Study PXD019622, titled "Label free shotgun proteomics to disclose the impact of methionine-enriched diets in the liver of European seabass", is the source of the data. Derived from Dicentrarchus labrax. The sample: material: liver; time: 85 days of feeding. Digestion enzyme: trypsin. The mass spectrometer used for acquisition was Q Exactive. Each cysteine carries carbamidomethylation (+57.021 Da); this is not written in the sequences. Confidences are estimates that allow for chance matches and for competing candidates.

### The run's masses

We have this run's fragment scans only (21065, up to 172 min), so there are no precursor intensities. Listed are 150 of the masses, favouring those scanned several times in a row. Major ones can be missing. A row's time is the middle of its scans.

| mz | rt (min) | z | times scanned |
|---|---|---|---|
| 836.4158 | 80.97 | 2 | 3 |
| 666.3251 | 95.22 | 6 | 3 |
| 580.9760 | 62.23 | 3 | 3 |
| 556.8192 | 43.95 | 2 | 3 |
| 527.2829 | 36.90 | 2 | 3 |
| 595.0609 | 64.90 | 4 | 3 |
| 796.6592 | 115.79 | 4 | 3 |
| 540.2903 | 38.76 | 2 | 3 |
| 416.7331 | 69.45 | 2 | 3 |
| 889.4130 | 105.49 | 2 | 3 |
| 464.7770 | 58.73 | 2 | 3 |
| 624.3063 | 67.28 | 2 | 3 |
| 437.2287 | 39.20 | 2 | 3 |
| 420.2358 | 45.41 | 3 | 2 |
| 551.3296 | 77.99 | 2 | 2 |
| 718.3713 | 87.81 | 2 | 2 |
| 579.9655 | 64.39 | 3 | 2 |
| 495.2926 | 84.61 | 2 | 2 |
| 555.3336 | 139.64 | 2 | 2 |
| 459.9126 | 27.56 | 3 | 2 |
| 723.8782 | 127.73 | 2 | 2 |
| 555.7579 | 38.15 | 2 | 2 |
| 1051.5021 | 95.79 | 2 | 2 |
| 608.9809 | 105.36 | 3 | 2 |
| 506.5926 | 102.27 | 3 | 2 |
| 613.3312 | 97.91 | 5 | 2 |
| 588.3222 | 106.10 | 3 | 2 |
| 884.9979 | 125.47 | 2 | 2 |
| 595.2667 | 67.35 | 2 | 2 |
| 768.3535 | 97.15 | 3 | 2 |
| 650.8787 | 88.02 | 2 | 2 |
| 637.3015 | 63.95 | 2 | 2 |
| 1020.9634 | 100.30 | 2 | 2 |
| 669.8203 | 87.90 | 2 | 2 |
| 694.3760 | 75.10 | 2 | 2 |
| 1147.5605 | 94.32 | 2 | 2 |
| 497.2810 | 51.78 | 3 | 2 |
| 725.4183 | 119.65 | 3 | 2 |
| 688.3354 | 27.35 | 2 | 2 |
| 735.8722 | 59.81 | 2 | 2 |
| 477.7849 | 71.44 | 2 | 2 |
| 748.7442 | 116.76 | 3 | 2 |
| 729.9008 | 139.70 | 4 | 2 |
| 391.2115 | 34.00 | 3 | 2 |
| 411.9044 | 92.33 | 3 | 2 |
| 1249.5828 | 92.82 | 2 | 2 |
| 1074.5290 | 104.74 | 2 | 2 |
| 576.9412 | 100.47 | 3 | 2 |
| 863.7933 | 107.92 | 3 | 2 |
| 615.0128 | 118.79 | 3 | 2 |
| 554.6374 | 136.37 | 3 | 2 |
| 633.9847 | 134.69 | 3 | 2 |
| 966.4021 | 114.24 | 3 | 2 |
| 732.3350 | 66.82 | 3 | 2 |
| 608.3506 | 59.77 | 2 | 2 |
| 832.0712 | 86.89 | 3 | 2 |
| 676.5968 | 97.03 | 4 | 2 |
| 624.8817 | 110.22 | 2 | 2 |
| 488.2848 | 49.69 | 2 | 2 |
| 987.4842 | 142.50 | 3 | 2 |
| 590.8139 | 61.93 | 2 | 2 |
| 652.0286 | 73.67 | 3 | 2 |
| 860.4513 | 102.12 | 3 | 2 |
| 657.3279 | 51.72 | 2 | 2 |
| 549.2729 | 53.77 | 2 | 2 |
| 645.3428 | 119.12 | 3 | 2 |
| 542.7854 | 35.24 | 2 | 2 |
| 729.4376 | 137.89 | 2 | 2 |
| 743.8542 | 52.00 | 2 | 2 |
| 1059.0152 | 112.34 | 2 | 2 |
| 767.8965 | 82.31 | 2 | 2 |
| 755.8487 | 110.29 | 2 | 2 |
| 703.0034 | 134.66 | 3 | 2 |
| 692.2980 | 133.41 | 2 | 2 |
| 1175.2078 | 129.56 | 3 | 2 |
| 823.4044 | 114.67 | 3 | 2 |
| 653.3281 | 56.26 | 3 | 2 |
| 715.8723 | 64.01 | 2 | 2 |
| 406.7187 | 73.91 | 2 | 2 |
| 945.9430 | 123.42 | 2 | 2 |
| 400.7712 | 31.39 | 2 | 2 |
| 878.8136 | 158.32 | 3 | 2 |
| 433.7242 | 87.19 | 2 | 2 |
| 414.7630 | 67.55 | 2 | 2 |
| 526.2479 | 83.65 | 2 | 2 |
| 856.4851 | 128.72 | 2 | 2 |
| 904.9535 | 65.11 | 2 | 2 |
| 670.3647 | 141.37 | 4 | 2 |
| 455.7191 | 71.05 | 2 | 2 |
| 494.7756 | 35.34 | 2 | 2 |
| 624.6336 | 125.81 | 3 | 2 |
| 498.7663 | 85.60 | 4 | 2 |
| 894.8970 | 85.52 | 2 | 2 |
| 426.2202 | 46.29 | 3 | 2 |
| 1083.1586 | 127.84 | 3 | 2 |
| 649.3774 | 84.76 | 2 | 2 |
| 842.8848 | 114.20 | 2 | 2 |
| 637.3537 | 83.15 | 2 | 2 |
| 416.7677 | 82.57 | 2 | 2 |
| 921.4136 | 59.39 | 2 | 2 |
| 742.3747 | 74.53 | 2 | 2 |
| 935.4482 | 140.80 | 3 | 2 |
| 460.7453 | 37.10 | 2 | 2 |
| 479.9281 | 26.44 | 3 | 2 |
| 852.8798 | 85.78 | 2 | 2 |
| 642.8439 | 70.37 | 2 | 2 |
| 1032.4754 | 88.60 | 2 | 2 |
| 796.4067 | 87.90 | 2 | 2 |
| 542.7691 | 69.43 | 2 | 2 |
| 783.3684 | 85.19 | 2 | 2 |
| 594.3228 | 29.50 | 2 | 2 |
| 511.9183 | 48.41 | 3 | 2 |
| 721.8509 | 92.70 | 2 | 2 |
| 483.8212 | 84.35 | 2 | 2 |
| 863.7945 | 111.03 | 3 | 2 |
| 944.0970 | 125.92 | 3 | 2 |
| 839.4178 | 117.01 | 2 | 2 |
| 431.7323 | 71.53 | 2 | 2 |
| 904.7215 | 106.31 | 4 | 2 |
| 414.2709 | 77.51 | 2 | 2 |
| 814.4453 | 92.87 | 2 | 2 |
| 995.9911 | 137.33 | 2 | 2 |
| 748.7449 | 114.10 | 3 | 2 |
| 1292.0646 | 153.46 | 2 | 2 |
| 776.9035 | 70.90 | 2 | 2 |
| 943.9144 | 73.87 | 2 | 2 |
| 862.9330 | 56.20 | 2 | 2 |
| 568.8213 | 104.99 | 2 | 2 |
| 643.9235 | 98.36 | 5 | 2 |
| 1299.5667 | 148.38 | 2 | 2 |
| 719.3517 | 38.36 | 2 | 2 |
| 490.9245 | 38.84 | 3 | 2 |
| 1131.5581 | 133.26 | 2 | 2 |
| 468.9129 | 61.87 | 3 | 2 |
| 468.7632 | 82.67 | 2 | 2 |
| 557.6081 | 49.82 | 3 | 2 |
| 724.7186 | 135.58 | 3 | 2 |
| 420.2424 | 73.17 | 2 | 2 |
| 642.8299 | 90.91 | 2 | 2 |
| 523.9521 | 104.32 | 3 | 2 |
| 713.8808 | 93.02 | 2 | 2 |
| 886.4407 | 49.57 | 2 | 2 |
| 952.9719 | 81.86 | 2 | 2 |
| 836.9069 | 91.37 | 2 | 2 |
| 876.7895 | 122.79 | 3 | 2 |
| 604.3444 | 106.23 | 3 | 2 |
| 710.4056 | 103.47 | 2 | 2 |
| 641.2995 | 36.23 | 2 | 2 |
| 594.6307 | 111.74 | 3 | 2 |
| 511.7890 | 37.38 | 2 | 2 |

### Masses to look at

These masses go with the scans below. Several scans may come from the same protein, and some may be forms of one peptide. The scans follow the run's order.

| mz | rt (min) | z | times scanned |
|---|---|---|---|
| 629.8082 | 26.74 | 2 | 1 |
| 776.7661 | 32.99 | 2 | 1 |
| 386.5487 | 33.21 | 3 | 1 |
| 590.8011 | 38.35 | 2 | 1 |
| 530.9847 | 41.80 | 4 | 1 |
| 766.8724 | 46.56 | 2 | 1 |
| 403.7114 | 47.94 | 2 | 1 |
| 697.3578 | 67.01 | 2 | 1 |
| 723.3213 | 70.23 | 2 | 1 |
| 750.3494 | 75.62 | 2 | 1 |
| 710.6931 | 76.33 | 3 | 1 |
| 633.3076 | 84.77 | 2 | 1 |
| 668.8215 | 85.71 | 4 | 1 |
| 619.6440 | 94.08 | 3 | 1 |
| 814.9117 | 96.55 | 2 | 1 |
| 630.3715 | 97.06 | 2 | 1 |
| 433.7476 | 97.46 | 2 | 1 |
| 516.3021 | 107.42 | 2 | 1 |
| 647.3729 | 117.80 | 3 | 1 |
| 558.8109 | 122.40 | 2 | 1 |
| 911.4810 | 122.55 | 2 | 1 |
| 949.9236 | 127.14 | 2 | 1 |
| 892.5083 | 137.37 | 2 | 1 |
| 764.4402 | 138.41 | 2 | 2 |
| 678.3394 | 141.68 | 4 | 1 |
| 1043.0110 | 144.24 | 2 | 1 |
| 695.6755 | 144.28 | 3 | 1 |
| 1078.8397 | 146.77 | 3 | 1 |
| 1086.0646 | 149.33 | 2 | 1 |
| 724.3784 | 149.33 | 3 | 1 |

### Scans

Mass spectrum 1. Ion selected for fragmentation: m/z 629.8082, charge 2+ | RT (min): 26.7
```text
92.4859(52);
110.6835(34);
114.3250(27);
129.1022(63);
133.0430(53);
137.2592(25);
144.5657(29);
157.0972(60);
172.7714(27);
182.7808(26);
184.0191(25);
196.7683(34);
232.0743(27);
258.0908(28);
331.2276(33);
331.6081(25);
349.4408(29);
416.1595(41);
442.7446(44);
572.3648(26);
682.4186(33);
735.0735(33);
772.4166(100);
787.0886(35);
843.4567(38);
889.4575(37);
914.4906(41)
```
Interpretation: SPCAAPTGELQK - 0.90
From: N-alpha-acetyltransferase 50 (A0A8P4GEU4)
Marked peaks: 129.1022 y1-H2O | 133.0430 C(cam) immonium | 157.0972 a2 | 416.1595 b4 | 772.4166 y7 | 843.4567 y8 | 914.4906 y9

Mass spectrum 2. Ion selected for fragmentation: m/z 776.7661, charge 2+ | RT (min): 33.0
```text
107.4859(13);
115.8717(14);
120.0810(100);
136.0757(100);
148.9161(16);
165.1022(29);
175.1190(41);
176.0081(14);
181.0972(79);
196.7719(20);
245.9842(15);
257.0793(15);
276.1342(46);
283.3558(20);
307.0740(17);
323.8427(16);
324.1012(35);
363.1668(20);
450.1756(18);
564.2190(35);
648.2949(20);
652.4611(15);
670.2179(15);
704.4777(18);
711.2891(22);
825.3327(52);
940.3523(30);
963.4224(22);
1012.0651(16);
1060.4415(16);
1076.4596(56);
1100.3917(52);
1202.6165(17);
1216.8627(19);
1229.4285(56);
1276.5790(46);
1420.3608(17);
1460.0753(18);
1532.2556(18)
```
Interpretation: YCECDNFNCDR - 0.99
From: Integrin beta (LOC127368572, A0A8P4KBS2)
Marked peaks: 120.0810 F immonium | 136.0757 Y immonium | 175.1190 y1 | 324.1012 b2 | 450.1756 y3 | 564.2190 y4 | 711.2891 y5 | 825.3327 y6 | 940.3523 y7 | 1100.3917 y8 | 1229.4285 y9

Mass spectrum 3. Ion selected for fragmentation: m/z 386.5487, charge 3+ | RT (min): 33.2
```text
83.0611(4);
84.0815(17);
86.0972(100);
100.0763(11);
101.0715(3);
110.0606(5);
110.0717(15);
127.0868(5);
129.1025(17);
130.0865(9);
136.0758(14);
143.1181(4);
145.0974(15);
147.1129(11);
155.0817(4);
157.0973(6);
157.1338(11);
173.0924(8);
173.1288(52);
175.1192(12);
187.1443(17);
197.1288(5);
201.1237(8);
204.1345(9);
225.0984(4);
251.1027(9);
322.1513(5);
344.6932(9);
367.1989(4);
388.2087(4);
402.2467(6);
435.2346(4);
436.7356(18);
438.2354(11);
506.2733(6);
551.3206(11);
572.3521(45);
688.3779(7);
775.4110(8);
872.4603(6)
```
Interpretation: ATIPSHLAYGK - 0.99
From: peptidylprolyl isomerase (fkbp11, A0A8P4GKI8)
Marked peaks: 84.0815 K-NH3 immonium | 86.0972 L/I immonium | 110.0717 H immonium | 129.1025 y1-H2O | 130.0865 y1-NH3 | 136.0758 Y immonium | 145.0974 a2 | 147.1129 y1 | 155.0817 b2-H2O | 173.0924 b2 | 204.1345 y2 | 225.0984 int SH | 322.1513 int PSH | 344.6932 y6++ | 367.1989 y3 | 388.2087 y7++ | 435.2346 int IPSH | 436.7356 y8++ | 438.2354 y4 | 506.2733 int PSHLA | 551.3206 y5 | 688.3779 y6 | 775.4110 y7 | 872.4603 y8

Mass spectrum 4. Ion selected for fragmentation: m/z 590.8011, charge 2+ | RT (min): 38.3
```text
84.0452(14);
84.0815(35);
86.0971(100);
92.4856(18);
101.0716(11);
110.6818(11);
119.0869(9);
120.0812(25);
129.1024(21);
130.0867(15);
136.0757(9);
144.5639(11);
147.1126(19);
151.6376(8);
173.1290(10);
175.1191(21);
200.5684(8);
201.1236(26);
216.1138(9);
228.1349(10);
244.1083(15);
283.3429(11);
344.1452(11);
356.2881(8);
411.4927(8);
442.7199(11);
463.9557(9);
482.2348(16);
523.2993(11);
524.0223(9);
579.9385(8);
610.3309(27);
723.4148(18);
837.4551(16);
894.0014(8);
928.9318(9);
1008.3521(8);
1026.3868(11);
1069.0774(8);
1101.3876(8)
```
Interpretation: DDLNLSGYRK - 0.99
From: Twinfilin-1 (twf1a, A0A8C4GWN9)
Marked peaks: 84.0815 K-NH3 immonium | 86.0971 L/I immonium | 129.1024 y1-H2O | 130.0867 y1-NH3 | 136.0757 Y immonium | 147.1126 y1 | 344.1452 b3 | 523.2993 y4 | 610.3309 y5 | 723.4148 y6 | 837.4551 y7

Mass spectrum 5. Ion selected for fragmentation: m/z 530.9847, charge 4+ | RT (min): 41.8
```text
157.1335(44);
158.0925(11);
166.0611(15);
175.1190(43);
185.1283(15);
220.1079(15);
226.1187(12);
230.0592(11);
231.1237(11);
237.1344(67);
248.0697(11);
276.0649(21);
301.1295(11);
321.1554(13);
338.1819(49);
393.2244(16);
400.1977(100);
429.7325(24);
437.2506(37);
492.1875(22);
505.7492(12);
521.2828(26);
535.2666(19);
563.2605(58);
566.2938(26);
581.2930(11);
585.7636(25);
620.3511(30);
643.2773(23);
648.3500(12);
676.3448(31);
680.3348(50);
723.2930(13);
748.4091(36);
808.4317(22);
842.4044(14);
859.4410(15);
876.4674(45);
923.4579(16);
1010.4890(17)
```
Interpretation: VHYYLCDCSDKNEVYR - 0.99
From: Epidermal retinal dehydrogenase 2 (LOC127370060, A0A8P4K722)
Marked peaks: 158.0925 y1-NH3 | 175.1190 y1 | 230.0592 int CS-H2O | 237.1344 b2 | 248.0697 int CS | 276.0649 int CD | 301.1295 int HY | 321.1554 y2-NH3 | 338.1819 y2 | 400.1977 b3 | 437.2506 y3 | 505.7492 y8++ | 535.2666 a4 | 563.2605 b4 | 566.2938 y4 | 585.7636 y9++ | 643.2773 y10++ | 648.3500 a5 | 676.3448 b5 | 680.3348 y5 | 723.2930 y11++ | 808.4317 y6 | 923.4579 y7 | 1010.4890 y8

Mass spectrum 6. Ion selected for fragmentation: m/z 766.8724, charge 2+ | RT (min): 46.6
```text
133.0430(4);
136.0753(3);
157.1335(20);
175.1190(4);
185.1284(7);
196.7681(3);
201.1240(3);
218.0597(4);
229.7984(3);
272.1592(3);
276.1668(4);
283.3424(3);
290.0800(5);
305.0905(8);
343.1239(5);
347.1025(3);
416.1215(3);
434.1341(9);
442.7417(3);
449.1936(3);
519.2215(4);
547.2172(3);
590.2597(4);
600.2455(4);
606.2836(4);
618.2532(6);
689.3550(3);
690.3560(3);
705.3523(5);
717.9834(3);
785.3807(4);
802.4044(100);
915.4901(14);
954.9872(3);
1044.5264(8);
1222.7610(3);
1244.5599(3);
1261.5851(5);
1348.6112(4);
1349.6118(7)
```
Interpretation: AISGCEIPVSNETR - 0.99
From: Dolichyl-diphosphooligosaccharide--protein glycosyltransferase subunit 2 (rpn2, A0A8C4FDG4)
Marked peaks: 133.0430 C(cam) immonium | 157.1335 a2 | 175.1190 y1 | 185.1284 b2 | 201.1240 int IS | 218.0597 int GC | 272.1592 b3 | 276.1668 y2 | 290.0800 int CE | 305.0905 int SGC | 347.1025 int GCE | 434.1341 int SGCE | 590.2597 a6 | 600.2455 b6-H2O | 606.2836 y5 | 618.2532 b6 | 705.3523 y6 | 785.3807 y7-NH3 | 802.4044 y7 | 915.4901 y8 | 1044.5264 y9 | 1244.5599 y11-NH3 | 1261.5851 y11 | 1348.6112 y12 | 1349.6118 y12 M+1

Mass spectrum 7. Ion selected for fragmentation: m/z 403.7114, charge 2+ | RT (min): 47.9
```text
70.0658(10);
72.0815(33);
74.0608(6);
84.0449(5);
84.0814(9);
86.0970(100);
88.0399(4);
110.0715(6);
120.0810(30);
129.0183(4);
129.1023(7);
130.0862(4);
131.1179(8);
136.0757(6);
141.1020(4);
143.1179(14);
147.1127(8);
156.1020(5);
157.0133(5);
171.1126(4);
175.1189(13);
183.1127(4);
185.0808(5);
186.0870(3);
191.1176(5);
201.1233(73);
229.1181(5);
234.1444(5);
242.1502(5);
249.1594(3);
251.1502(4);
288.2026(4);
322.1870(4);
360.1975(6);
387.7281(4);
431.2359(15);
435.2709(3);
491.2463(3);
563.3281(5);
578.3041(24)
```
Interpretation: DIFANAR - 0.95
From: Twinfilin-1 (twf1a, A0A8C4GWN9)
Marked peaks: 86.0970 L/I immonium | 88.0399 a1 | 120.0810 F immonium | 175.1189 y1 | 186.0870 int AN | 201.1233 a2 | 229.1181 b2 | 360.1975 y3 | 431.2359 y4 | 578.3041 y5

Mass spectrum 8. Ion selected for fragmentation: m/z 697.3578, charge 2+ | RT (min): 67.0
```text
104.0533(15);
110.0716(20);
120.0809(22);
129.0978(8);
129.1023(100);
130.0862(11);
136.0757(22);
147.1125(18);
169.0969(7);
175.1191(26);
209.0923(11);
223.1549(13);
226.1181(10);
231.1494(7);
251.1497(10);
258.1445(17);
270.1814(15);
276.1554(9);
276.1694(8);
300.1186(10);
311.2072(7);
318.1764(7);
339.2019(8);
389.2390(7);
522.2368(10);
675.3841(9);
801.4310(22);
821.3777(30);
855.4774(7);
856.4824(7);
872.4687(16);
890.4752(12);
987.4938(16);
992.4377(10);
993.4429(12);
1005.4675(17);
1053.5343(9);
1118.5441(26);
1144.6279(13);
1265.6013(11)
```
Interpretation: KFMDAPDSLIEK - 0.99
From: Epidermal retinal dehydrogenase 2 (LOC127370060, A0A8P4K722)
Marked peaks: 104.0533 M immonium | 120.0809 F immonium | 129.1023 y1-H2O | 130.0862 y1-NH3 | 147.1125 y1 | 258.1445 y2-H2O | 276.1554 y2 | 276.1694 b2 | 300.1186 int PDS | 389.2390 y3 | 522.2368 b4 | 801.4310 y7 | 872.4687 y8 | 987.4938 y9 | 1005.4675 b9 | 1118.5441 b10 | 1265.6013 y11

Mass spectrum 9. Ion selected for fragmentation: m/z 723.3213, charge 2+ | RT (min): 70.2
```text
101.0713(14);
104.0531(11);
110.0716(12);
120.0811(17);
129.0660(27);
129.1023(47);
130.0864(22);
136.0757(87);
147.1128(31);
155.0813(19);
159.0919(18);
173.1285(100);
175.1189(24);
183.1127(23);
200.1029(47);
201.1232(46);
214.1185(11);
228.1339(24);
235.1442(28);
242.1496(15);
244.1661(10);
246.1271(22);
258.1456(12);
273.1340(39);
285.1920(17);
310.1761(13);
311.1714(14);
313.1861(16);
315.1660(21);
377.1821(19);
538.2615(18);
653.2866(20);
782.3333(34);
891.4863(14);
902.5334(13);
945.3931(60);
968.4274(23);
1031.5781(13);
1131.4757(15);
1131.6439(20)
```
Interpretation: SLNWYEDNNYK - 0.99
From: P-type phospholipid transporter (LOC127354138, A0A8C4HAU3)
Marked peaks: 129.1023 y1-H2O | 130.0864 y1-NH3 | 136.0757 Y immonium | 147.1128 y1 | 159.0919 W immonium | 173.1285 a2 | 183.1127 b2-H2O | 201.1232 b2 | 228.1339 int LN | 310.1761 y2 | 315.1660 b3 | 538.2615 y4 | 653.2866 y5 | 782.3333 y6 | 945.3931 y7 | 1131.4757 y8

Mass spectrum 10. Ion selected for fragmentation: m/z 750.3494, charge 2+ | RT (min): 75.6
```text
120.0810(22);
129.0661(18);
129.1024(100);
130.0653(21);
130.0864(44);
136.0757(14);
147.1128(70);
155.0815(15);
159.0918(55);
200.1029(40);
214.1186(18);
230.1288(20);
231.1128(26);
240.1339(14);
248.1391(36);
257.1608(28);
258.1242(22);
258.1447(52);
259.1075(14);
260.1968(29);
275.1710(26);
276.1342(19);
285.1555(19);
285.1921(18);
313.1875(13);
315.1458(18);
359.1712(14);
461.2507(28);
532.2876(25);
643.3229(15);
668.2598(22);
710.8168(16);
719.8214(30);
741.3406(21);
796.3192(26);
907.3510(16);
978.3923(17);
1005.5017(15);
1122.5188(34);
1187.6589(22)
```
Interpretation: unknown

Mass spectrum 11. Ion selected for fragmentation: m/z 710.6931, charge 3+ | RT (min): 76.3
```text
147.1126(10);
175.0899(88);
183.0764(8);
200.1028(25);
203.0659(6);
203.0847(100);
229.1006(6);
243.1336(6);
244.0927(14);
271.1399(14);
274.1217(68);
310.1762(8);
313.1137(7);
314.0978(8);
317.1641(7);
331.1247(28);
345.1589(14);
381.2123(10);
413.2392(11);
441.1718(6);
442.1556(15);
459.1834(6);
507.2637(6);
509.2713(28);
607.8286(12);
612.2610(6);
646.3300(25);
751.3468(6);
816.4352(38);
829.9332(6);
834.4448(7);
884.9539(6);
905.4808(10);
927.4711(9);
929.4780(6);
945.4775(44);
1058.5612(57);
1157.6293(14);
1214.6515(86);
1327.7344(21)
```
Interpretation: AMAAQSDQIGVIEGLHGAAYK - 0.99
From: Ubiquinol-cytochrome c reductase core protein 2b (uqcrc2b, A0A8C4GX92)
Marked peaks: 147.1126 y1 | 175.0899 a2 | 200.1028 int AQ | 203.0659 int SD | 203.0847 b2 | 243.1336 int IE | 244.0927 int DQ | 271.1399 int AAQ | 274.1217 b3 | 310.1762 y2 | 313.1137 int QSD-H2O | 317.1641 a4 | 331.1247 int QSD | 345.1589 b4 | 381.2123 y3 | 413.2392 int IEGL | 459.1834 int QSDQ | 509.2713 y5 | 607.8286 y12++ | 646.3300 y6 | 816.4352 y8 | 884.9539 y17-NH3++ | 927.4711 y9-H2O | 945.4775 y9 | 1058.5612 y10 | 1157.6293 y11 | 1214.6515 y12 | 1327.7344 y13

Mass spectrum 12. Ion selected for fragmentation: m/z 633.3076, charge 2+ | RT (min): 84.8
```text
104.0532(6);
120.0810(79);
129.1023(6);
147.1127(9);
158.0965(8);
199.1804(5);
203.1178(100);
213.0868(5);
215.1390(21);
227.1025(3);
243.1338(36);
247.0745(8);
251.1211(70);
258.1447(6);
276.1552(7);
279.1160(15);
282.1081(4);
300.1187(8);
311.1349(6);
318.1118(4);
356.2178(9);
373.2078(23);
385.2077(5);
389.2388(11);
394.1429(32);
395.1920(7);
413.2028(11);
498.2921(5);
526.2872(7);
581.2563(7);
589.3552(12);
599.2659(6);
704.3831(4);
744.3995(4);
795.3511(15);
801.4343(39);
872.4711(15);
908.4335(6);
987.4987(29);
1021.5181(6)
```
Relative to scan 8, this peptide measures about 128.10 Da lighter. Recurring here: scan 8's y1, y2, y3, y7, y8 and y9. Shifted by that mass: that scan's b4 to 394.1429 (b3 here).
Interpretation: FMDAPDSLIEK - 0.99
From: Epidermal retinal dehydrogenase 2 (LOC127370060, A0A8P4K722)
Marked peaks: 104.0532 M immonium | 120.0810 F immonium | 129.1023 y1-H2O | 147.1127 y1 | 213.0868 int PD | 215.1390 int IE-CO | 243.1338 int IE | 247.0745 int MD | 251.1211 a2 | 258.1447 y2-H2O | 276.1552 y2 | 279.1160 b2 | 282.1081 int PDS-H2O | 300.1187 int PDS | 318.1118 int MDA | 356.2178 int LIE | 389.2388 y3 | 394.1429 b3 | 413.2028 int PDSL | 526.2872 int PDSLI | 589.3552 y5 | 704.3831 y6 | 801.4343 y7 | 872.4711 y8 | 987.4987 y9

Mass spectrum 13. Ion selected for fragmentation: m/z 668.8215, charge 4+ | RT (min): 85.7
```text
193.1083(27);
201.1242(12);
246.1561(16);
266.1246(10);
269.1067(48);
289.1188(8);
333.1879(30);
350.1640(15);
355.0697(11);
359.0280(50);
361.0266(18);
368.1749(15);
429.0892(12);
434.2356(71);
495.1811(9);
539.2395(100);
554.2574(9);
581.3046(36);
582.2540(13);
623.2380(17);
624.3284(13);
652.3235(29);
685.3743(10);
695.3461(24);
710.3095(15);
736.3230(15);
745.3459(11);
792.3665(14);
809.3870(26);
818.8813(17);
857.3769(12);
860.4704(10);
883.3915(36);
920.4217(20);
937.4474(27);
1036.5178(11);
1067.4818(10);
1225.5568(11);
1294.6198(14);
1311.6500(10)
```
Interpretation: HMVGNIQSEDLHQFVQNNFTSAR - 0.99
From: Ubiquinol-cytochrome c reductase core protein 2b (uqcrc2b, A0A8C4GX92)
Marked peaks: 246.1561 y2 | 266.1246 int HQ | 269.1067 b2 | 333.1879 y3 | 350.1640 b3-H2O | 368.1749 b3 | 434.2356 y4 | 539.2395 b5 | 581.3046 y5 | 624.3284 a6 | 652.3235 b6 | 695.3461 y6 | 745.3459 b13++ | 792.3665 y7-NH3 | 809.3870 y7 | 818.8813 b14++ | 920.4217 y8-NH3 | 937.4474 y8 | 1036.5178 y9 | 1294.6198 y11-NH3 | 1311.6500 y11

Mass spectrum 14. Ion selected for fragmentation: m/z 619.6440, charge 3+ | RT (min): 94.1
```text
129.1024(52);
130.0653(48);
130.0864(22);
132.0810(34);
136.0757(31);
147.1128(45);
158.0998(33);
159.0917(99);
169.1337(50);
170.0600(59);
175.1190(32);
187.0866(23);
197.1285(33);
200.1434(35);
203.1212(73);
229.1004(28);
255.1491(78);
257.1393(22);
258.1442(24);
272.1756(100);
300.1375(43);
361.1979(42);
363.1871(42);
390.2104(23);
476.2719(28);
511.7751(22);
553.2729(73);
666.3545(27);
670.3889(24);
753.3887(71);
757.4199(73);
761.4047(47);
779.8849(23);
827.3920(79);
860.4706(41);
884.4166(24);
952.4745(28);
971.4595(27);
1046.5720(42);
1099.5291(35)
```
Interpretation: WLADMGHSVVGVEISEK - 0.90
From: thiopurine S-methyltransferase (LOC127357923, A0A8C4GSQ7)
Marked peaks: 129.1024 y1-H2O | 130.0864 y1-NH3 | 147.1128 y1 | 159.0917 W immonium | 258.1442 y2-H2O | 272.1756 a2 | 363.1871 y3 | 476.2719 y4 | 761.4047 y7 | 860.4706 y8 | 1046.5720 y10

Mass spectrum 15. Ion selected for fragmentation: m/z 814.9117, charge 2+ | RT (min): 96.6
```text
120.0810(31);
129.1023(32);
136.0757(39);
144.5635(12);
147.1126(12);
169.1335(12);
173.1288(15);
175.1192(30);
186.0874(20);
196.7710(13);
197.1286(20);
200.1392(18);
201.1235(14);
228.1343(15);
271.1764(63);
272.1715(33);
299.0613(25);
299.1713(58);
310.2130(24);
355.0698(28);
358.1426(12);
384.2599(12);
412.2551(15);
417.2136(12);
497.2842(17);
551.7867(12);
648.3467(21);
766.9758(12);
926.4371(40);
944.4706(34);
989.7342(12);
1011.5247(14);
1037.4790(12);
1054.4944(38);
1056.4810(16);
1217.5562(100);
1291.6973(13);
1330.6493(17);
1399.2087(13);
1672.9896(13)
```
Interpretation: AGGLIYQYDNYVPR - 0.90
From: Trafficking protein particle complex subunit (trappc4, A0A8P4K1U8)
Marked peaks: 136.0757 Y immonium | 169.1335 int VP-CO | 175.1192 y1 | 186.0874 b3 | 197.1286 int VP | 228.1343 int GGL | 271.1764 a4 | 272.1715 y2 | 299.1713 b4 | 384.2599 a5 | 412.2551 b5 | 648.3467 y5 | 926.4371 y7 | 1054.4944 y8 | 1217.5562 y9 | 1330.6493 y10

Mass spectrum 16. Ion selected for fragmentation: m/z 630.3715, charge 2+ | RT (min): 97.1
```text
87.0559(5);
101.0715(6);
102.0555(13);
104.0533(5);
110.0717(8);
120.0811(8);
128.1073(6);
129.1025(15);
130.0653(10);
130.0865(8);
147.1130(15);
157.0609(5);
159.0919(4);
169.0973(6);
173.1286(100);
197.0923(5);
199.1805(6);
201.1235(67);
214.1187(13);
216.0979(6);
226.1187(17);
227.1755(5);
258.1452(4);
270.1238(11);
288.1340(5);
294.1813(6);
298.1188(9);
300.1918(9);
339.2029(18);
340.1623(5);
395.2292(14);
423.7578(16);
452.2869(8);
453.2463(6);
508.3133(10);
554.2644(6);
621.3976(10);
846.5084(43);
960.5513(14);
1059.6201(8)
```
Interpretation: SIVNPQLITFK - 0.99
From: palmitoyl-protein hydrolase (A0A8C4GV33)
Marked peaks: 87.0559 N immonium | 101.0715 Q immonium | 120.0811 F immonium | 129.1025 y1-H2O | 130.0865 y1-NH3 | 147.1130 y1 | 173.1286 a2 | 199.1805 int LI-CO | 201.1235 b2 | 214.1187 int VN | 226.1187 int PQ | 227.1755 int LI | 294.1813 y2 | 300.1918 b3 | 339.2029 int PQL | 340.1623 int NPQ | 395.2292 y3 | 423.7578 y7++ | 452.2869 int PQLI | 453.2463 int NPQL | 508.3133 y4 | 621.3976 y5 | 846.5084 y7 | 960.5513 y8 | 1059.6201 y9

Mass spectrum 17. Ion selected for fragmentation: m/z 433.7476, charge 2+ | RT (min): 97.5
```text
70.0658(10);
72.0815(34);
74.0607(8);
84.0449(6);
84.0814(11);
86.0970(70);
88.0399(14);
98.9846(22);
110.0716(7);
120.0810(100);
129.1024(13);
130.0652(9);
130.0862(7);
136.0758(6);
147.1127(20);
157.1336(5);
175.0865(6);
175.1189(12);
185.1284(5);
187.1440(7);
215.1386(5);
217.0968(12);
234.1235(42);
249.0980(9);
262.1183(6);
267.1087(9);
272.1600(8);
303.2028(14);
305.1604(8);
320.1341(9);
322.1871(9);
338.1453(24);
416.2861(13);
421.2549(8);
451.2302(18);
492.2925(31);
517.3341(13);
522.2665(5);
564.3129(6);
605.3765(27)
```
Interpretation: NFLAVFR - 0.99
From: tRNA (guanine-N(7)-)-methyltransferase (METTL1, A0A8P4G706)
Marked peaks: 72.0815 V immonium | 86.0970 L/I immonium | 120.0810 F immonium | 157.1336 int LA-CO | 175.1189 y1 | 185.1284 int LA | 234.1235 a2 | 262.1183 b2 | 305.1604 y2-NH3 | 322.1871 y2 | 421.2549 y3 | 492.2925 y4 | 605.3765 y5

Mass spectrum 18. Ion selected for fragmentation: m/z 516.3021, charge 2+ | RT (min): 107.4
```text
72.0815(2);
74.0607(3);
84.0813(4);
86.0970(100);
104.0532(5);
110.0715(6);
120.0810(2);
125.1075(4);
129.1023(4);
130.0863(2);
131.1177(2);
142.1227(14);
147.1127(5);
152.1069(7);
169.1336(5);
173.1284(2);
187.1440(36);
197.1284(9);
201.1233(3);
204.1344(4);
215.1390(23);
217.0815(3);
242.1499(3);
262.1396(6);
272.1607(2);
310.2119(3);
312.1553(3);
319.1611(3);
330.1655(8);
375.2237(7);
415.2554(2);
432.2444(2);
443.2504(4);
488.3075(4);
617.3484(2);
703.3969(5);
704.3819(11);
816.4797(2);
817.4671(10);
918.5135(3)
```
Interpretation: LTLSELLDK - 0.99
From: EF-hand domain-containing protein (rcn3, A0A8C4DXD6)
Marked peaks: 74.0607 T immonium | 84.0813 K-NH3 immonium | 86.0970 L/I immonium | 129.1023 y1-H2O | 130.0863 y1-NH3 | 147.1127 y1 | 173.1284 int LS-CO | 187.1440 a2 | 197.1284 b2-H2O | 201.1233 int LS | 215.1390 b2 | 217.0815 int SE | 262.1396 y2 | 310.2119 b3-H2O | 312.1553 int LSE-H2O | 330.1655 int LSE | 375.2237 y3 | 415.2554 b4 | 443.2504 int LSEL | 488.3075 y4 | 617.3484 y5 | 704.3819 y6 | 817.4671 y7 | 918.5135 y8

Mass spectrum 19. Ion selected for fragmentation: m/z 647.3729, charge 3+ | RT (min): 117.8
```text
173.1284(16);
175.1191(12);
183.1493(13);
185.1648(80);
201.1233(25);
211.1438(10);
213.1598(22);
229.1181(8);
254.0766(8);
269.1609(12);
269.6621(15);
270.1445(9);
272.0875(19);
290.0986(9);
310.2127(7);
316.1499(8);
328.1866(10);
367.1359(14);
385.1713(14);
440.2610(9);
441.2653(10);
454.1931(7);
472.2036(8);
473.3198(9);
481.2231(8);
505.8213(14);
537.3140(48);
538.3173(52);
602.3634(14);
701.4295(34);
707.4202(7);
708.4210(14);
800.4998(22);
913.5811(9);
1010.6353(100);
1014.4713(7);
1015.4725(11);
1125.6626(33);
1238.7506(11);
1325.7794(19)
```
Interpretation: VIDSSLSLDPLVVELGKR - 0.99
From: peptidylprolyl isomerase (fkbp11, A0A8P4GKI8)
Marked peaks: 173.1284 int SL-CO | 175.1191 y1 | 183.1493 int PL-CO | 185.1648 a2 | 201.1233 int SL | 211.1438 int PL | 213.1598 b2 | 229.1181 int ID | 272.0875 int DSS-H2O | 290.0986 int DSS | 310.2127 int PLV | 316.1499 int IDS | 328.1866 b3 | 473.3198 y4 | 505.8213 y9++ | 538.3173 y15+++ | 602.3634 y5 | 701.4295 y6 | 800.4998 y7 | 913.5811 y8 | 1010.6353 y9 | 1125.6626 y10 | 1238.7506 y11 | 1325.7794 y12

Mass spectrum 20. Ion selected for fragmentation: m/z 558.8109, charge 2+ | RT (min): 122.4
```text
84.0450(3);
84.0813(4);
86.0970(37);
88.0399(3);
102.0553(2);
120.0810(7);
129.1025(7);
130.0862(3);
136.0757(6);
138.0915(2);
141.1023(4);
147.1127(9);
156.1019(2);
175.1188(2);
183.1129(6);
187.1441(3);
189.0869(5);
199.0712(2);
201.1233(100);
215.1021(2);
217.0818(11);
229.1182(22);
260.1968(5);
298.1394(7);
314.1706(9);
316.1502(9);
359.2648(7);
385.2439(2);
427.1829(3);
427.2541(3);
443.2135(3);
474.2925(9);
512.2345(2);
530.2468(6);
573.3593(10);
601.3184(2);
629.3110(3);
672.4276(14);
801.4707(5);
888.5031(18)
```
Interpretation: DLSEVVDVLK - 0.99
From: EGF-like domain-containing protein (LOC127374539, A0A8C4H5Z3)
Marked peaks: 84.0450 E-H2O immonium | 84.0813 K-NH3 immonium | 86.0970 L/I immonium | 88.0399 a1 | 102.0553 E immonium | 129.1025 y1-H2O | 130.0862 y1-NH3 | 147.1127 y1 | 189.0869 int SE-CO | 199.0712 int SE-H2O | 201.1233 a2 | 215.1021 int VD | 217.0818 int SE | 229.1182 b2 | 260.1968 y2 | 298.1394 b3-H2O | 314.1706 int VVD | 316.1502 b3 | 359.2648 y3 | 427.1829 b4-H2O | 427.2541 int VDVL | 443.2135 int EVVD | 474.2925 y4 | 573.3593 y5 | 672.4276 y6 | 801.4707 y7 | 888.5031 y8

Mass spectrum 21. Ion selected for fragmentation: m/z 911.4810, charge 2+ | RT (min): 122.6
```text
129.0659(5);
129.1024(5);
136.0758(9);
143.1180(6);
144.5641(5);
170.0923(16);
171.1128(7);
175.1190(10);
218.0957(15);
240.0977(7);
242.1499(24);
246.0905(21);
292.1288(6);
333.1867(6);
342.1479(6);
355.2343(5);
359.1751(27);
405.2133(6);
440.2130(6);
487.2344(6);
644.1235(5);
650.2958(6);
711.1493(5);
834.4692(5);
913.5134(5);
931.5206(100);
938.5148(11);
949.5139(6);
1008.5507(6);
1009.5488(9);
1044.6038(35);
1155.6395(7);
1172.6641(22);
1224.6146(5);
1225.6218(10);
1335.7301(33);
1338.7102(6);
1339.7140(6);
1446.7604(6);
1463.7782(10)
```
Interpretation: NMLQYQLPSSLTSLAR - 0.99
From: P-type phospholipid transporter (LOC127354138, A0A8C4HAU3)
Marked peaks: 136.0758 Y immonium | 175.1190 y1 | 218.0957 a2 | 242.1499 int LQ | 246.0905 b2 | 292.1288 int QY | 342.1479 b3-NH3 | 359.1751 b3 | 405.2133 int LQY | 487.2344 b4 | 650.2958 b5 | 834.4692 y8 | 913.5134 y9-H2O | 931.5206 y9 | 1044.6038 y10 | 1155.6395 y11-NH3 | 1172.6641 y11 | 1335.7301 y12 | 1446.7604 y13-NH3 | 1463.7782 y13

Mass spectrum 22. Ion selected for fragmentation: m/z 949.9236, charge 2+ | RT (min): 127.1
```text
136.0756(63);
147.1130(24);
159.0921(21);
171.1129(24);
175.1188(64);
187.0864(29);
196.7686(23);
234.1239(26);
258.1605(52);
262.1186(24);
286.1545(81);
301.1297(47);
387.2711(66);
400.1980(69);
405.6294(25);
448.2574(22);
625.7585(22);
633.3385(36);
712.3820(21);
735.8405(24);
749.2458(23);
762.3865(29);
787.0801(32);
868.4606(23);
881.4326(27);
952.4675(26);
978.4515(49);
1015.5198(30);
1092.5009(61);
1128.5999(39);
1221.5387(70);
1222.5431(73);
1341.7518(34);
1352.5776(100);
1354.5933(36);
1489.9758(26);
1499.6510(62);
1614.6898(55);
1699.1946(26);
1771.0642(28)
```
Interpretation: VWNFMENSEEMDLVR - 0.99
From: P-type phospholipid transporter (LOC127354138, A0A8C4HAU3)
Marked peaks: 159.0921 W immonium | 175.1188 y1 | 234.1239 int NF-CO | 258.1605 a2 | 262.1186 int NF | 286.1545 b2 | 301.1297 int WN | 387.2711 y3 | 400.1980 b3 | 633.3385 y5 | 762.3865 y6 | 978.4515 y8 | 1092.5009 y9 | 1221.5387 y10 | 1222.5431 y10 M+1 | 1352.5776 y11 | 1499.6510 y12

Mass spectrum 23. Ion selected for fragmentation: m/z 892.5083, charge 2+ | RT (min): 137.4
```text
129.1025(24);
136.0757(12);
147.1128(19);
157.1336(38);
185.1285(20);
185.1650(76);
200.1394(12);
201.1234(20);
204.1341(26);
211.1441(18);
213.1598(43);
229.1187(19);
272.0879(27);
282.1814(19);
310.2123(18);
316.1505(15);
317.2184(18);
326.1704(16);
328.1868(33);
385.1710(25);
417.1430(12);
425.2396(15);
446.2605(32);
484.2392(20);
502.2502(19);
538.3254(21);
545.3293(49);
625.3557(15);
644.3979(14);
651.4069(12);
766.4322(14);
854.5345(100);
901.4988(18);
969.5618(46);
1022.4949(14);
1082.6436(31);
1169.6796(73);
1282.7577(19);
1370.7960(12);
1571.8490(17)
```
Relative to scan 19, the neutral mass is about 156.09 Da lighter. The peaks in common include that scan's b2 and b3. Shifted by that mass: that scan's y4 to 317.2184 (y3 here), y5 to 446.2605 (y4 here), y6 to 545.3293 (y5 here), y7 to 644.3979 (y6 here), y9 to 854.5345 (y8 here).
Interpretation: VIDSSLSLDPLVVELGK - 0.99
From: peptidylprolyl isomerase (fkbp11, A0A8P4GKI8)
Marked peaks: 129.1025 y1-H2O | 147.1128 y1 | 185.1650 a2 | 201.1234 int SL | 204.1341 y2 | 211.1441 int PL | 213.1598 b2 | 229.1187 int ID | 310.2123 int PLV | 316.1505 int IDS | 317.2184 y3 | 326.1704 int LDP | 328.1868 b3 | 425.2396 int DPLV | 446.2605 y4 | 484.2392 b5-H2O | 502.2502 b5 | 538.3254 int PLVVE | 545.3293 y5 | 644.3979 y6 | 651.4069 int PLVVEL | 854.5345 y8 | 969.5618 y9 | 1082.6436 y10 | 1169.6796 y11 | 1282.7577 y12 | 1571.8490 y15

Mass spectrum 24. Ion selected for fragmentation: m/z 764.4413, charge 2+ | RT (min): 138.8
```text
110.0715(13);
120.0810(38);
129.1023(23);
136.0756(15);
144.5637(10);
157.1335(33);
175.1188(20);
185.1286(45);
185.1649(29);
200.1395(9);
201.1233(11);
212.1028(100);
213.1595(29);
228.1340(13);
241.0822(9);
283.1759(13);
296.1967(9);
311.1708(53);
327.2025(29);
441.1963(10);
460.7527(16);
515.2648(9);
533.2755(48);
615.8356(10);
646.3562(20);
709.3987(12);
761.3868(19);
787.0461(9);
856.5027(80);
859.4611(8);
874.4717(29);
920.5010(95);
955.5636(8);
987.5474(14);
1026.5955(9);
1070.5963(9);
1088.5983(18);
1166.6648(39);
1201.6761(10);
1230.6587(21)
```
Interpretation: VLNLTLIDLPGMTK - 0.99
From: Dynamin-2 (dnm2a, A0A8C4EHF6)
Marked peaks: 129.1023 y1-H2O | 185.1649 a2 | 213.1595 b2 | 327.2025 b3 | 515.2648 y5-H2O | 533.2755 y5 | 646.3562 y6 | 761.3868 y7 | 874.4717 y8 | 987.5474 y9 | 1070.5963 y10-H2O | 1088.5983 y10 | 1201.6761 y11

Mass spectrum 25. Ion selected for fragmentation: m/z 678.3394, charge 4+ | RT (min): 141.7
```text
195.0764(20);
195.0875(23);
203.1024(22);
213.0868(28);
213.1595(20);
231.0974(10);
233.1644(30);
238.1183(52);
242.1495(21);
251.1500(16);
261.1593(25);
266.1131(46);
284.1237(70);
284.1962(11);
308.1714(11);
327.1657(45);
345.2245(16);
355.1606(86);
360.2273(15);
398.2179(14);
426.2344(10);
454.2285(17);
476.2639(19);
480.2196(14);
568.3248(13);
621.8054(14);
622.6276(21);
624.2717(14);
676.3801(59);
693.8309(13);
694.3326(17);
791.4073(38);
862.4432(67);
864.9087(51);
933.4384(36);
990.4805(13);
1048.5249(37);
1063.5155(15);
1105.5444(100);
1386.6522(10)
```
Interpretation: ETAAVIFLHGLGDSGHGWADSLMGIR - 0.99
From: palmitoyl-protein hydrolase (A0A8C4GV33)
Marked peaks: 195.0875 int HG | 203.1024 a2 | 213.0868 b2-H2O | 213.1595 int VI | 231.0974 b2 | 233.1644 int IF-CO | 242.1495 int AAV | 251.1500 int LH | 261.1593 int IF | 284.1237 b3-H2O | 284.1962 int AVI | 308.1714 int LHG | 345.2245 y3 | 355.1606 b4-H2O | 360.2273 int VIF | 398.2179 int FLH | 454.2285 b5-H2O | 476.2639 y4 | 621.8054 y11++ | 622.6276 y18+++ | 676.3801 y6 | 693.8309 y13++ | 694.3326 y13++ M+1 | 791.4073 y7 | 862.4432 y8 | 864.9087 y17++ | 933.4384 y18++ | 1048.5249 y9 | 1063.5155 y20++ | 1105.5444 y10 | 1386.6522 y13

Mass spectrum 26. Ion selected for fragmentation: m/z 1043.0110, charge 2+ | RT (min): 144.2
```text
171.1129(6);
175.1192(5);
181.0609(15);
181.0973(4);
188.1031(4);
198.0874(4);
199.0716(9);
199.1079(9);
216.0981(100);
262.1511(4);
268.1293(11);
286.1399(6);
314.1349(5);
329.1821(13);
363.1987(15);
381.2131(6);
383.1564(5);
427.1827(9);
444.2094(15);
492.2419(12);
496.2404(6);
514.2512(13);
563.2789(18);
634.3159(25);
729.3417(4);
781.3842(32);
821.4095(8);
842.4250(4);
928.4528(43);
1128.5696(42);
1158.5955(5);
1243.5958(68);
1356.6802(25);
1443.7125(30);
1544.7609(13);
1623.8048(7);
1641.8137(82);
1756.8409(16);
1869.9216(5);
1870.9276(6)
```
Interpretation: SQLDPTSIDSLFFAAETSR - 0.99
From: Dolichyl-diphosphooligosaccharide--protein glycosyltransferase subunit 2 (rpn2, A0A8C4FDG4)
Marked peaks: 171.1129 int PT-CO | 175.1192 y1 | 181.0973 int PT-H2O | 188.1031 a2 | 198.0874 b2-H2O | 199.0716 b2-NH3 | 199.1079 int PT | 216.0981 b2 | 262.1511 y2 | 268.1293 int PTS-H2O | 286.1399 int PTS | 314.1349 int DPT | 329.1821 b3 | 363.1987 y3 | 427.1827 b4-NH3 | 444.2094 b4 | 492.2419 y4 | 514.2512 int PTSID | 563.2789 y5 | 634.3159 y6 | 729.3417 b7 | 781.3842 y7 | 821.4095 y15++ | 842.4250 b8 | 928.4528 y8 | 1128.5696 y10 | 1243.5958 y11 | 1356.6802 y12 | 1443.7125 y13 | 1544.7609 y14 | 1623.8048 y15-H2O | 1641.8137 y15 | 1756.8409 y16 | 1869.9216 y17 | 1870.9276 y17 M+1

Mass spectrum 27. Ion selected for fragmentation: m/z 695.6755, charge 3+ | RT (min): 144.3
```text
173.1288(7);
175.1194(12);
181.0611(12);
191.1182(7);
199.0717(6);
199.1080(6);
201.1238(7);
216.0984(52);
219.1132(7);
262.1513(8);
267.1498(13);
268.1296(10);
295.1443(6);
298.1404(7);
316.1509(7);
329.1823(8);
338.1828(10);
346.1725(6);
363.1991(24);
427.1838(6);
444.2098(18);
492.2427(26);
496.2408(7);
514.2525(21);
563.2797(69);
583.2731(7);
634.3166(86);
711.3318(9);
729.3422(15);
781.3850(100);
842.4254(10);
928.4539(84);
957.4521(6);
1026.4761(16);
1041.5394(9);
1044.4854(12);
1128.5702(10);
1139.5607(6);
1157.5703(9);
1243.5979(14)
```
Same neutral mass as scan 26, in a different charge state and at about the same time. Recurring here: that scan's y3, y4, y5, y6, y7, y8, y10 and y11.
Interpretation: SQLDPTSIDSLFFAAETSR - 0.99
From: Dolichyl-diphosphooligosaccharide--protein glycosyltransferase subunit 2 (rpn2, A0A8C4FDG4)
Marked peaks: 173.1288 int SI-CO | 175.1194 y1 | 191.1182 int FA-CO | 199.0717 b2-NH3 | 199.1080 int PT | 201.1238 int SI | 216.0984 b2 | 219.1132 int FA | 262.1513 y2 | 267.1498 int FF-CO | 295.1443 int FF | 298.1404 int SID-H2O | 316.1509 int SID | 329.1823 b3 | 346.1725 y3-NH3 | 363.1991 y3 | 427.1838 b4-NH3 | 444.2098 b4 | 492.2427 y4 | 514.2525 int PTSID | 563.2797 y5 | 634.3166 y6 | 711.3318 b7-H2O | 729.3422 b7 | 781.3850 y7 | 842.4254 b8 | 928.4539 y8 | 957.4521 b9 | 1026.4761 b10-H2O | 1041.5394 y9 | 1044.4854 b10 | 1128.5702 y10 | 1139.5607 b11-H2O | 1157.5703 b11 | 1243.5979 y11

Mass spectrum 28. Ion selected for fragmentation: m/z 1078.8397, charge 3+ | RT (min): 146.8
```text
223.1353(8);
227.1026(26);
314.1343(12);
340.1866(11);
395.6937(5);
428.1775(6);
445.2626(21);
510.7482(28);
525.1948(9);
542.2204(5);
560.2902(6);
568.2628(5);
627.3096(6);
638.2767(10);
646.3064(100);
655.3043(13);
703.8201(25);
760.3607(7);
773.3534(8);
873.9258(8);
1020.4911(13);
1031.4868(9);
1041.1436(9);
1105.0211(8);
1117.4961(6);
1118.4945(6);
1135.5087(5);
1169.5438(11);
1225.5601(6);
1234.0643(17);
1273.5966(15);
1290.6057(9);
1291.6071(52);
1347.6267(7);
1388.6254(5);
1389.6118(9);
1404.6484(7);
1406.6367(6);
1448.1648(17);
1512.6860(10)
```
Interpretation: unknown

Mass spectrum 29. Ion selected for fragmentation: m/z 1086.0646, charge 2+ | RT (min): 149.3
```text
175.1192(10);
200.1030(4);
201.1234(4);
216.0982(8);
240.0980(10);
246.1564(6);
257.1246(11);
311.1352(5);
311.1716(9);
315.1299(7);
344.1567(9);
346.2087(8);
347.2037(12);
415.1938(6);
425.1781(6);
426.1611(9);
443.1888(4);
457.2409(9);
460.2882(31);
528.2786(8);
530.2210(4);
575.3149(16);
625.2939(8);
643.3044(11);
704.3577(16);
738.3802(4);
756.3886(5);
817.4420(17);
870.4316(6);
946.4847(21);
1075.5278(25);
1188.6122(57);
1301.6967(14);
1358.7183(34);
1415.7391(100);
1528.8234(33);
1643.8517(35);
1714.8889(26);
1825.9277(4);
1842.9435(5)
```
Interpretation: LSQQADLGGILEEIEDLTAR - 0.99
From: Dolichyl-diphosphooligosaccharide--protein glycosyltransferase subunit 2 (rpn2, A0A8C4FDG4)
Marked peaks: 175.1192 y1 | 200.1030 int QA | 201.1234 b2 | 216.0982 int SQ | 246.1564 y2 | 257.1246 int QQ | 311.1716 b3-H2O | 315.1299 int QAD | 344.1567 int SQQ | 347.2037 y3 | 415.1938 int SQQA | 443.1888 int QQAD | 457.2409 b4 | 460.2882 y4 | 528.2786 b5 | 575.3149 y5 | 625.2939 b6-H2O | 643.3044 b6 | 704.3577 y6 | 738.3802 b7-H2O | 756.3886 b7 | 817.4420 y7 | 870.4316 b9 | 946.4847 y8 | 1075.5278 y9 | 1188.6122 y10 | 1301.6967 y11 | 1358.7183 y12 | 1415.7391 y13 | 1528.8234 y14 | 1643.8517 y15 | 1714.8889 y16 | 1825.9277 y17-NH3 | 1842.9435 y17

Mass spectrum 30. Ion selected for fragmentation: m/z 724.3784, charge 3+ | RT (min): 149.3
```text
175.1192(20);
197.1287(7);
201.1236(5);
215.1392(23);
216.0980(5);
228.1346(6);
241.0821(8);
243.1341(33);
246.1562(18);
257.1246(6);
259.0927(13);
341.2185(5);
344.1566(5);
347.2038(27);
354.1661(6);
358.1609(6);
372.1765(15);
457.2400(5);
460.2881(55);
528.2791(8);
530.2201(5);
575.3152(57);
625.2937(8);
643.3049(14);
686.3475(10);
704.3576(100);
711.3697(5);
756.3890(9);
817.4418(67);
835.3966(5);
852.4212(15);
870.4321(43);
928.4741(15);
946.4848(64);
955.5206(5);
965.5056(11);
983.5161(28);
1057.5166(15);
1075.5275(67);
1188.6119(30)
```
Same neutral mass as scan 29, in a different charge state and at about the same time. Shared peaks include that scan's y3, y4, y5, y6, y7, y8, y9 and y10.
Interpretation: LSQQADLGGILEEIEDLTAR - 0.99
From: Dolichyl-diphosphooligosaccharide--protein glycosyltransferase subunit 2 (rpn2, A0A8C4FDG4)
Marked peaks: 175.1192 y1 | 197.1287 int LT-H2O | 201.1236 b2 | 215.1392 int LT | 216.0980 int SQ | 228.1346 int LGG | 241.0821 int EE-H2O | 243.1341 int LE | 246.1562 y2 | 257.1246 int QQ | 259.0927 int EE | 341.2185 int LGGI | 344.1566 int SQQ | 347.2038 y3 | 354.1661 int LEE-H2O | 358.1609 int IED | 372.1765 int LEE | 457.2400 b4 | 460.2881 y4 | 528.2791 b5 | 575.3152 y5 | 625.2937 b6-H2O | 643.3049 b6 | 686.3475 y6-H2O | 704.3576 y6 | 756.3890 b7 | 817.4418 y7 | 852.4212 b9-H2O | 870.4321 b9 | 928.4741 y8-H2O | 946.4848 y8 | 955.5206 a10 | 965.5056 b10-H2O | 983.5161 b10 | 1057.5166 y9-H2O | 1075.5275 y9 | 1188.6119 y10

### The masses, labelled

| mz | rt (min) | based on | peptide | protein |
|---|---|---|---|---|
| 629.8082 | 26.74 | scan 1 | SPCAAPTGELQK | N-alpha-acetyltransferase 50 (A0A8P4GEU4) |
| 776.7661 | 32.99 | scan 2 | YCECDNFNCDR | Integrin beta (A0A8P4KBS2) |
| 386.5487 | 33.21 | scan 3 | ATIPSHLAYGK | fkbp11 |
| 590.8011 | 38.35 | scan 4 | DDLNLSGYRK | twf1a |
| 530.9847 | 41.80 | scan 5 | VHYYLCDCSDKNEVYR | Epidermal retinal dehydrogenase 2 (A0A8P4K722) |
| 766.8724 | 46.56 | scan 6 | AISGCEIPVSNETR | rpn2 |
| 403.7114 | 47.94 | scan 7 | DIFANAR | twf1a |
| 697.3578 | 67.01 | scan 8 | KFMDAPDSLIEK | Epidermal retinal dehydrogenase 2 (A0A8P4K722) |
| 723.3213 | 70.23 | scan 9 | SLNWYEDNNYK | P-type phospholipid transporter (A0A8C4HAU3) |
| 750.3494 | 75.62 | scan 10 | no label | - |
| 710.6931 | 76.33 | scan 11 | AMAAQSDQIGVIEGLHGAAYK | uqcrc2b |
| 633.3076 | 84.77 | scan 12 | FMDAPDSLIEK | Epidermal retinal dehydrogenase 2 (A0A8P4K722) |
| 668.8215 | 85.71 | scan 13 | HMVGNIQSEDLHQFVQNNFTSAR | uqcrc2b |
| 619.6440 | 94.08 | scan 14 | WLADMGHSVVGVEISEK | thiopurine S-methyltransferase (A0A8C4GSQ7) |
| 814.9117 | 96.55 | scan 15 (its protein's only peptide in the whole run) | AGGLIYQYDNYVPR | trappc4 (rests on one peptide) |
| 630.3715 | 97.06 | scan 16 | SIVNPQLITFK | palmitoyl-protein hydrolase (A0A8C4GV33) |
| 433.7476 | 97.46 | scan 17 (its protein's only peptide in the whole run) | NFLAVFR | METTL1 (rests on one peptide) |
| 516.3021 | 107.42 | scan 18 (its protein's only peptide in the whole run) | LTLSELLDK | rcn3 (rests on one peptide) |
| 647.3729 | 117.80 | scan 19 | VIDSSLSLDPLVVELGKR | fkbp11 |
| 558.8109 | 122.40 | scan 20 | DLSEVVDVLK | EGF-like domain-containing protein (A0A8C4H5Z3) |
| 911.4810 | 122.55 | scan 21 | NMLQYQLPSSLTSLAR | P-type phospholipid transporter (A0A8C4HAU3) |
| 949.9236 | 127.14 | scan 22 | VWNFMENSEEMDLVR | P-type phospholipid transporter (A0A8C4HAU3) |
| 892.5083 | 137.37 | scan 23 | VIDSSLSLDPLVVELGK | fkbp11 |
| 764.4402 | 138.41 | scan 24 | VLNLTLIDLPGMTK | dnm2a |
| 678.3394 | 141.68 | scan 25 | ETAAVIFLHGLGDSGHGWADSLMGIR | palmitoyl-protein hydrolase (A0A8C4GV33) |
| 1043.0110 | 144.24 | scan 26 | SQLDPTSIDSLFFAAETSR | rpn2 |
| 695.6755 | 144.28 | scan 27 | SQLDPTSIDSLFFAAETSR | rpn2 |
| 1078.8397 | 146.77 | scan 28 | no label | - |
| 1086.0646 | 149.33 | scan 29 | LSQQADLGGILEEIEDLTAR | rpn2 |
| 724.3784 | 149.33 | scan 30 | LSQQADLGGILEEIEDLTAR | rpn2 |

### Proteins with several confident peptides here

- Scans 3, 19 and 23: 3 peptides of peptidylprolyl isomerase (fkbp11, A0A8P4GKI8). These scans cover residues 71-88 and 109-119 of its 196 residues.
- Scans 4 and 7: 2 peptides of Twinfilin-1 (twf1a, A0A8C4GWN9). These scans cover residues 15-21 and 128-137 of its 350 residues.
- Scans 5, 8 and 12: 3 peptides of Epidermal retinal dehydrogenase 2 (LOC127370060, A0A8P4K722). These scans cover residues 88-103 and 129-140 of its 306 residues.
- Scans 6, 26, 27, 29 and 30: 3 peptides of Dolichyl-diphosphooligosaccharide--protein glycosyltransferase subunit 2 (rpn2, A0A8C4FDG4). These scans cover residues 91-123 and 185-204 of its 677 residues.
- Scans 9, 21 and 22: 3 peptides of P-type phospholipid transporter (LOC127354138, A0A8C4HAU3). These scans cover residues 324-334, 428-442 and 2193-2208 of its 2281 residues.
- Scans 11 and 13: 2 peptides of Ubiquinol-cytochrome c reductase core protein 2b (uqcrc2b, A0A8C4GX92). These scans cover residues 169-189 and 201-223 of its 459 residues.
- Scans 16 and 25: 2 peptides of palmitoyl-protein hydrolase (A0A8C4GV33). These scans cover residues 23-48 and 186-196 of its 224 residues.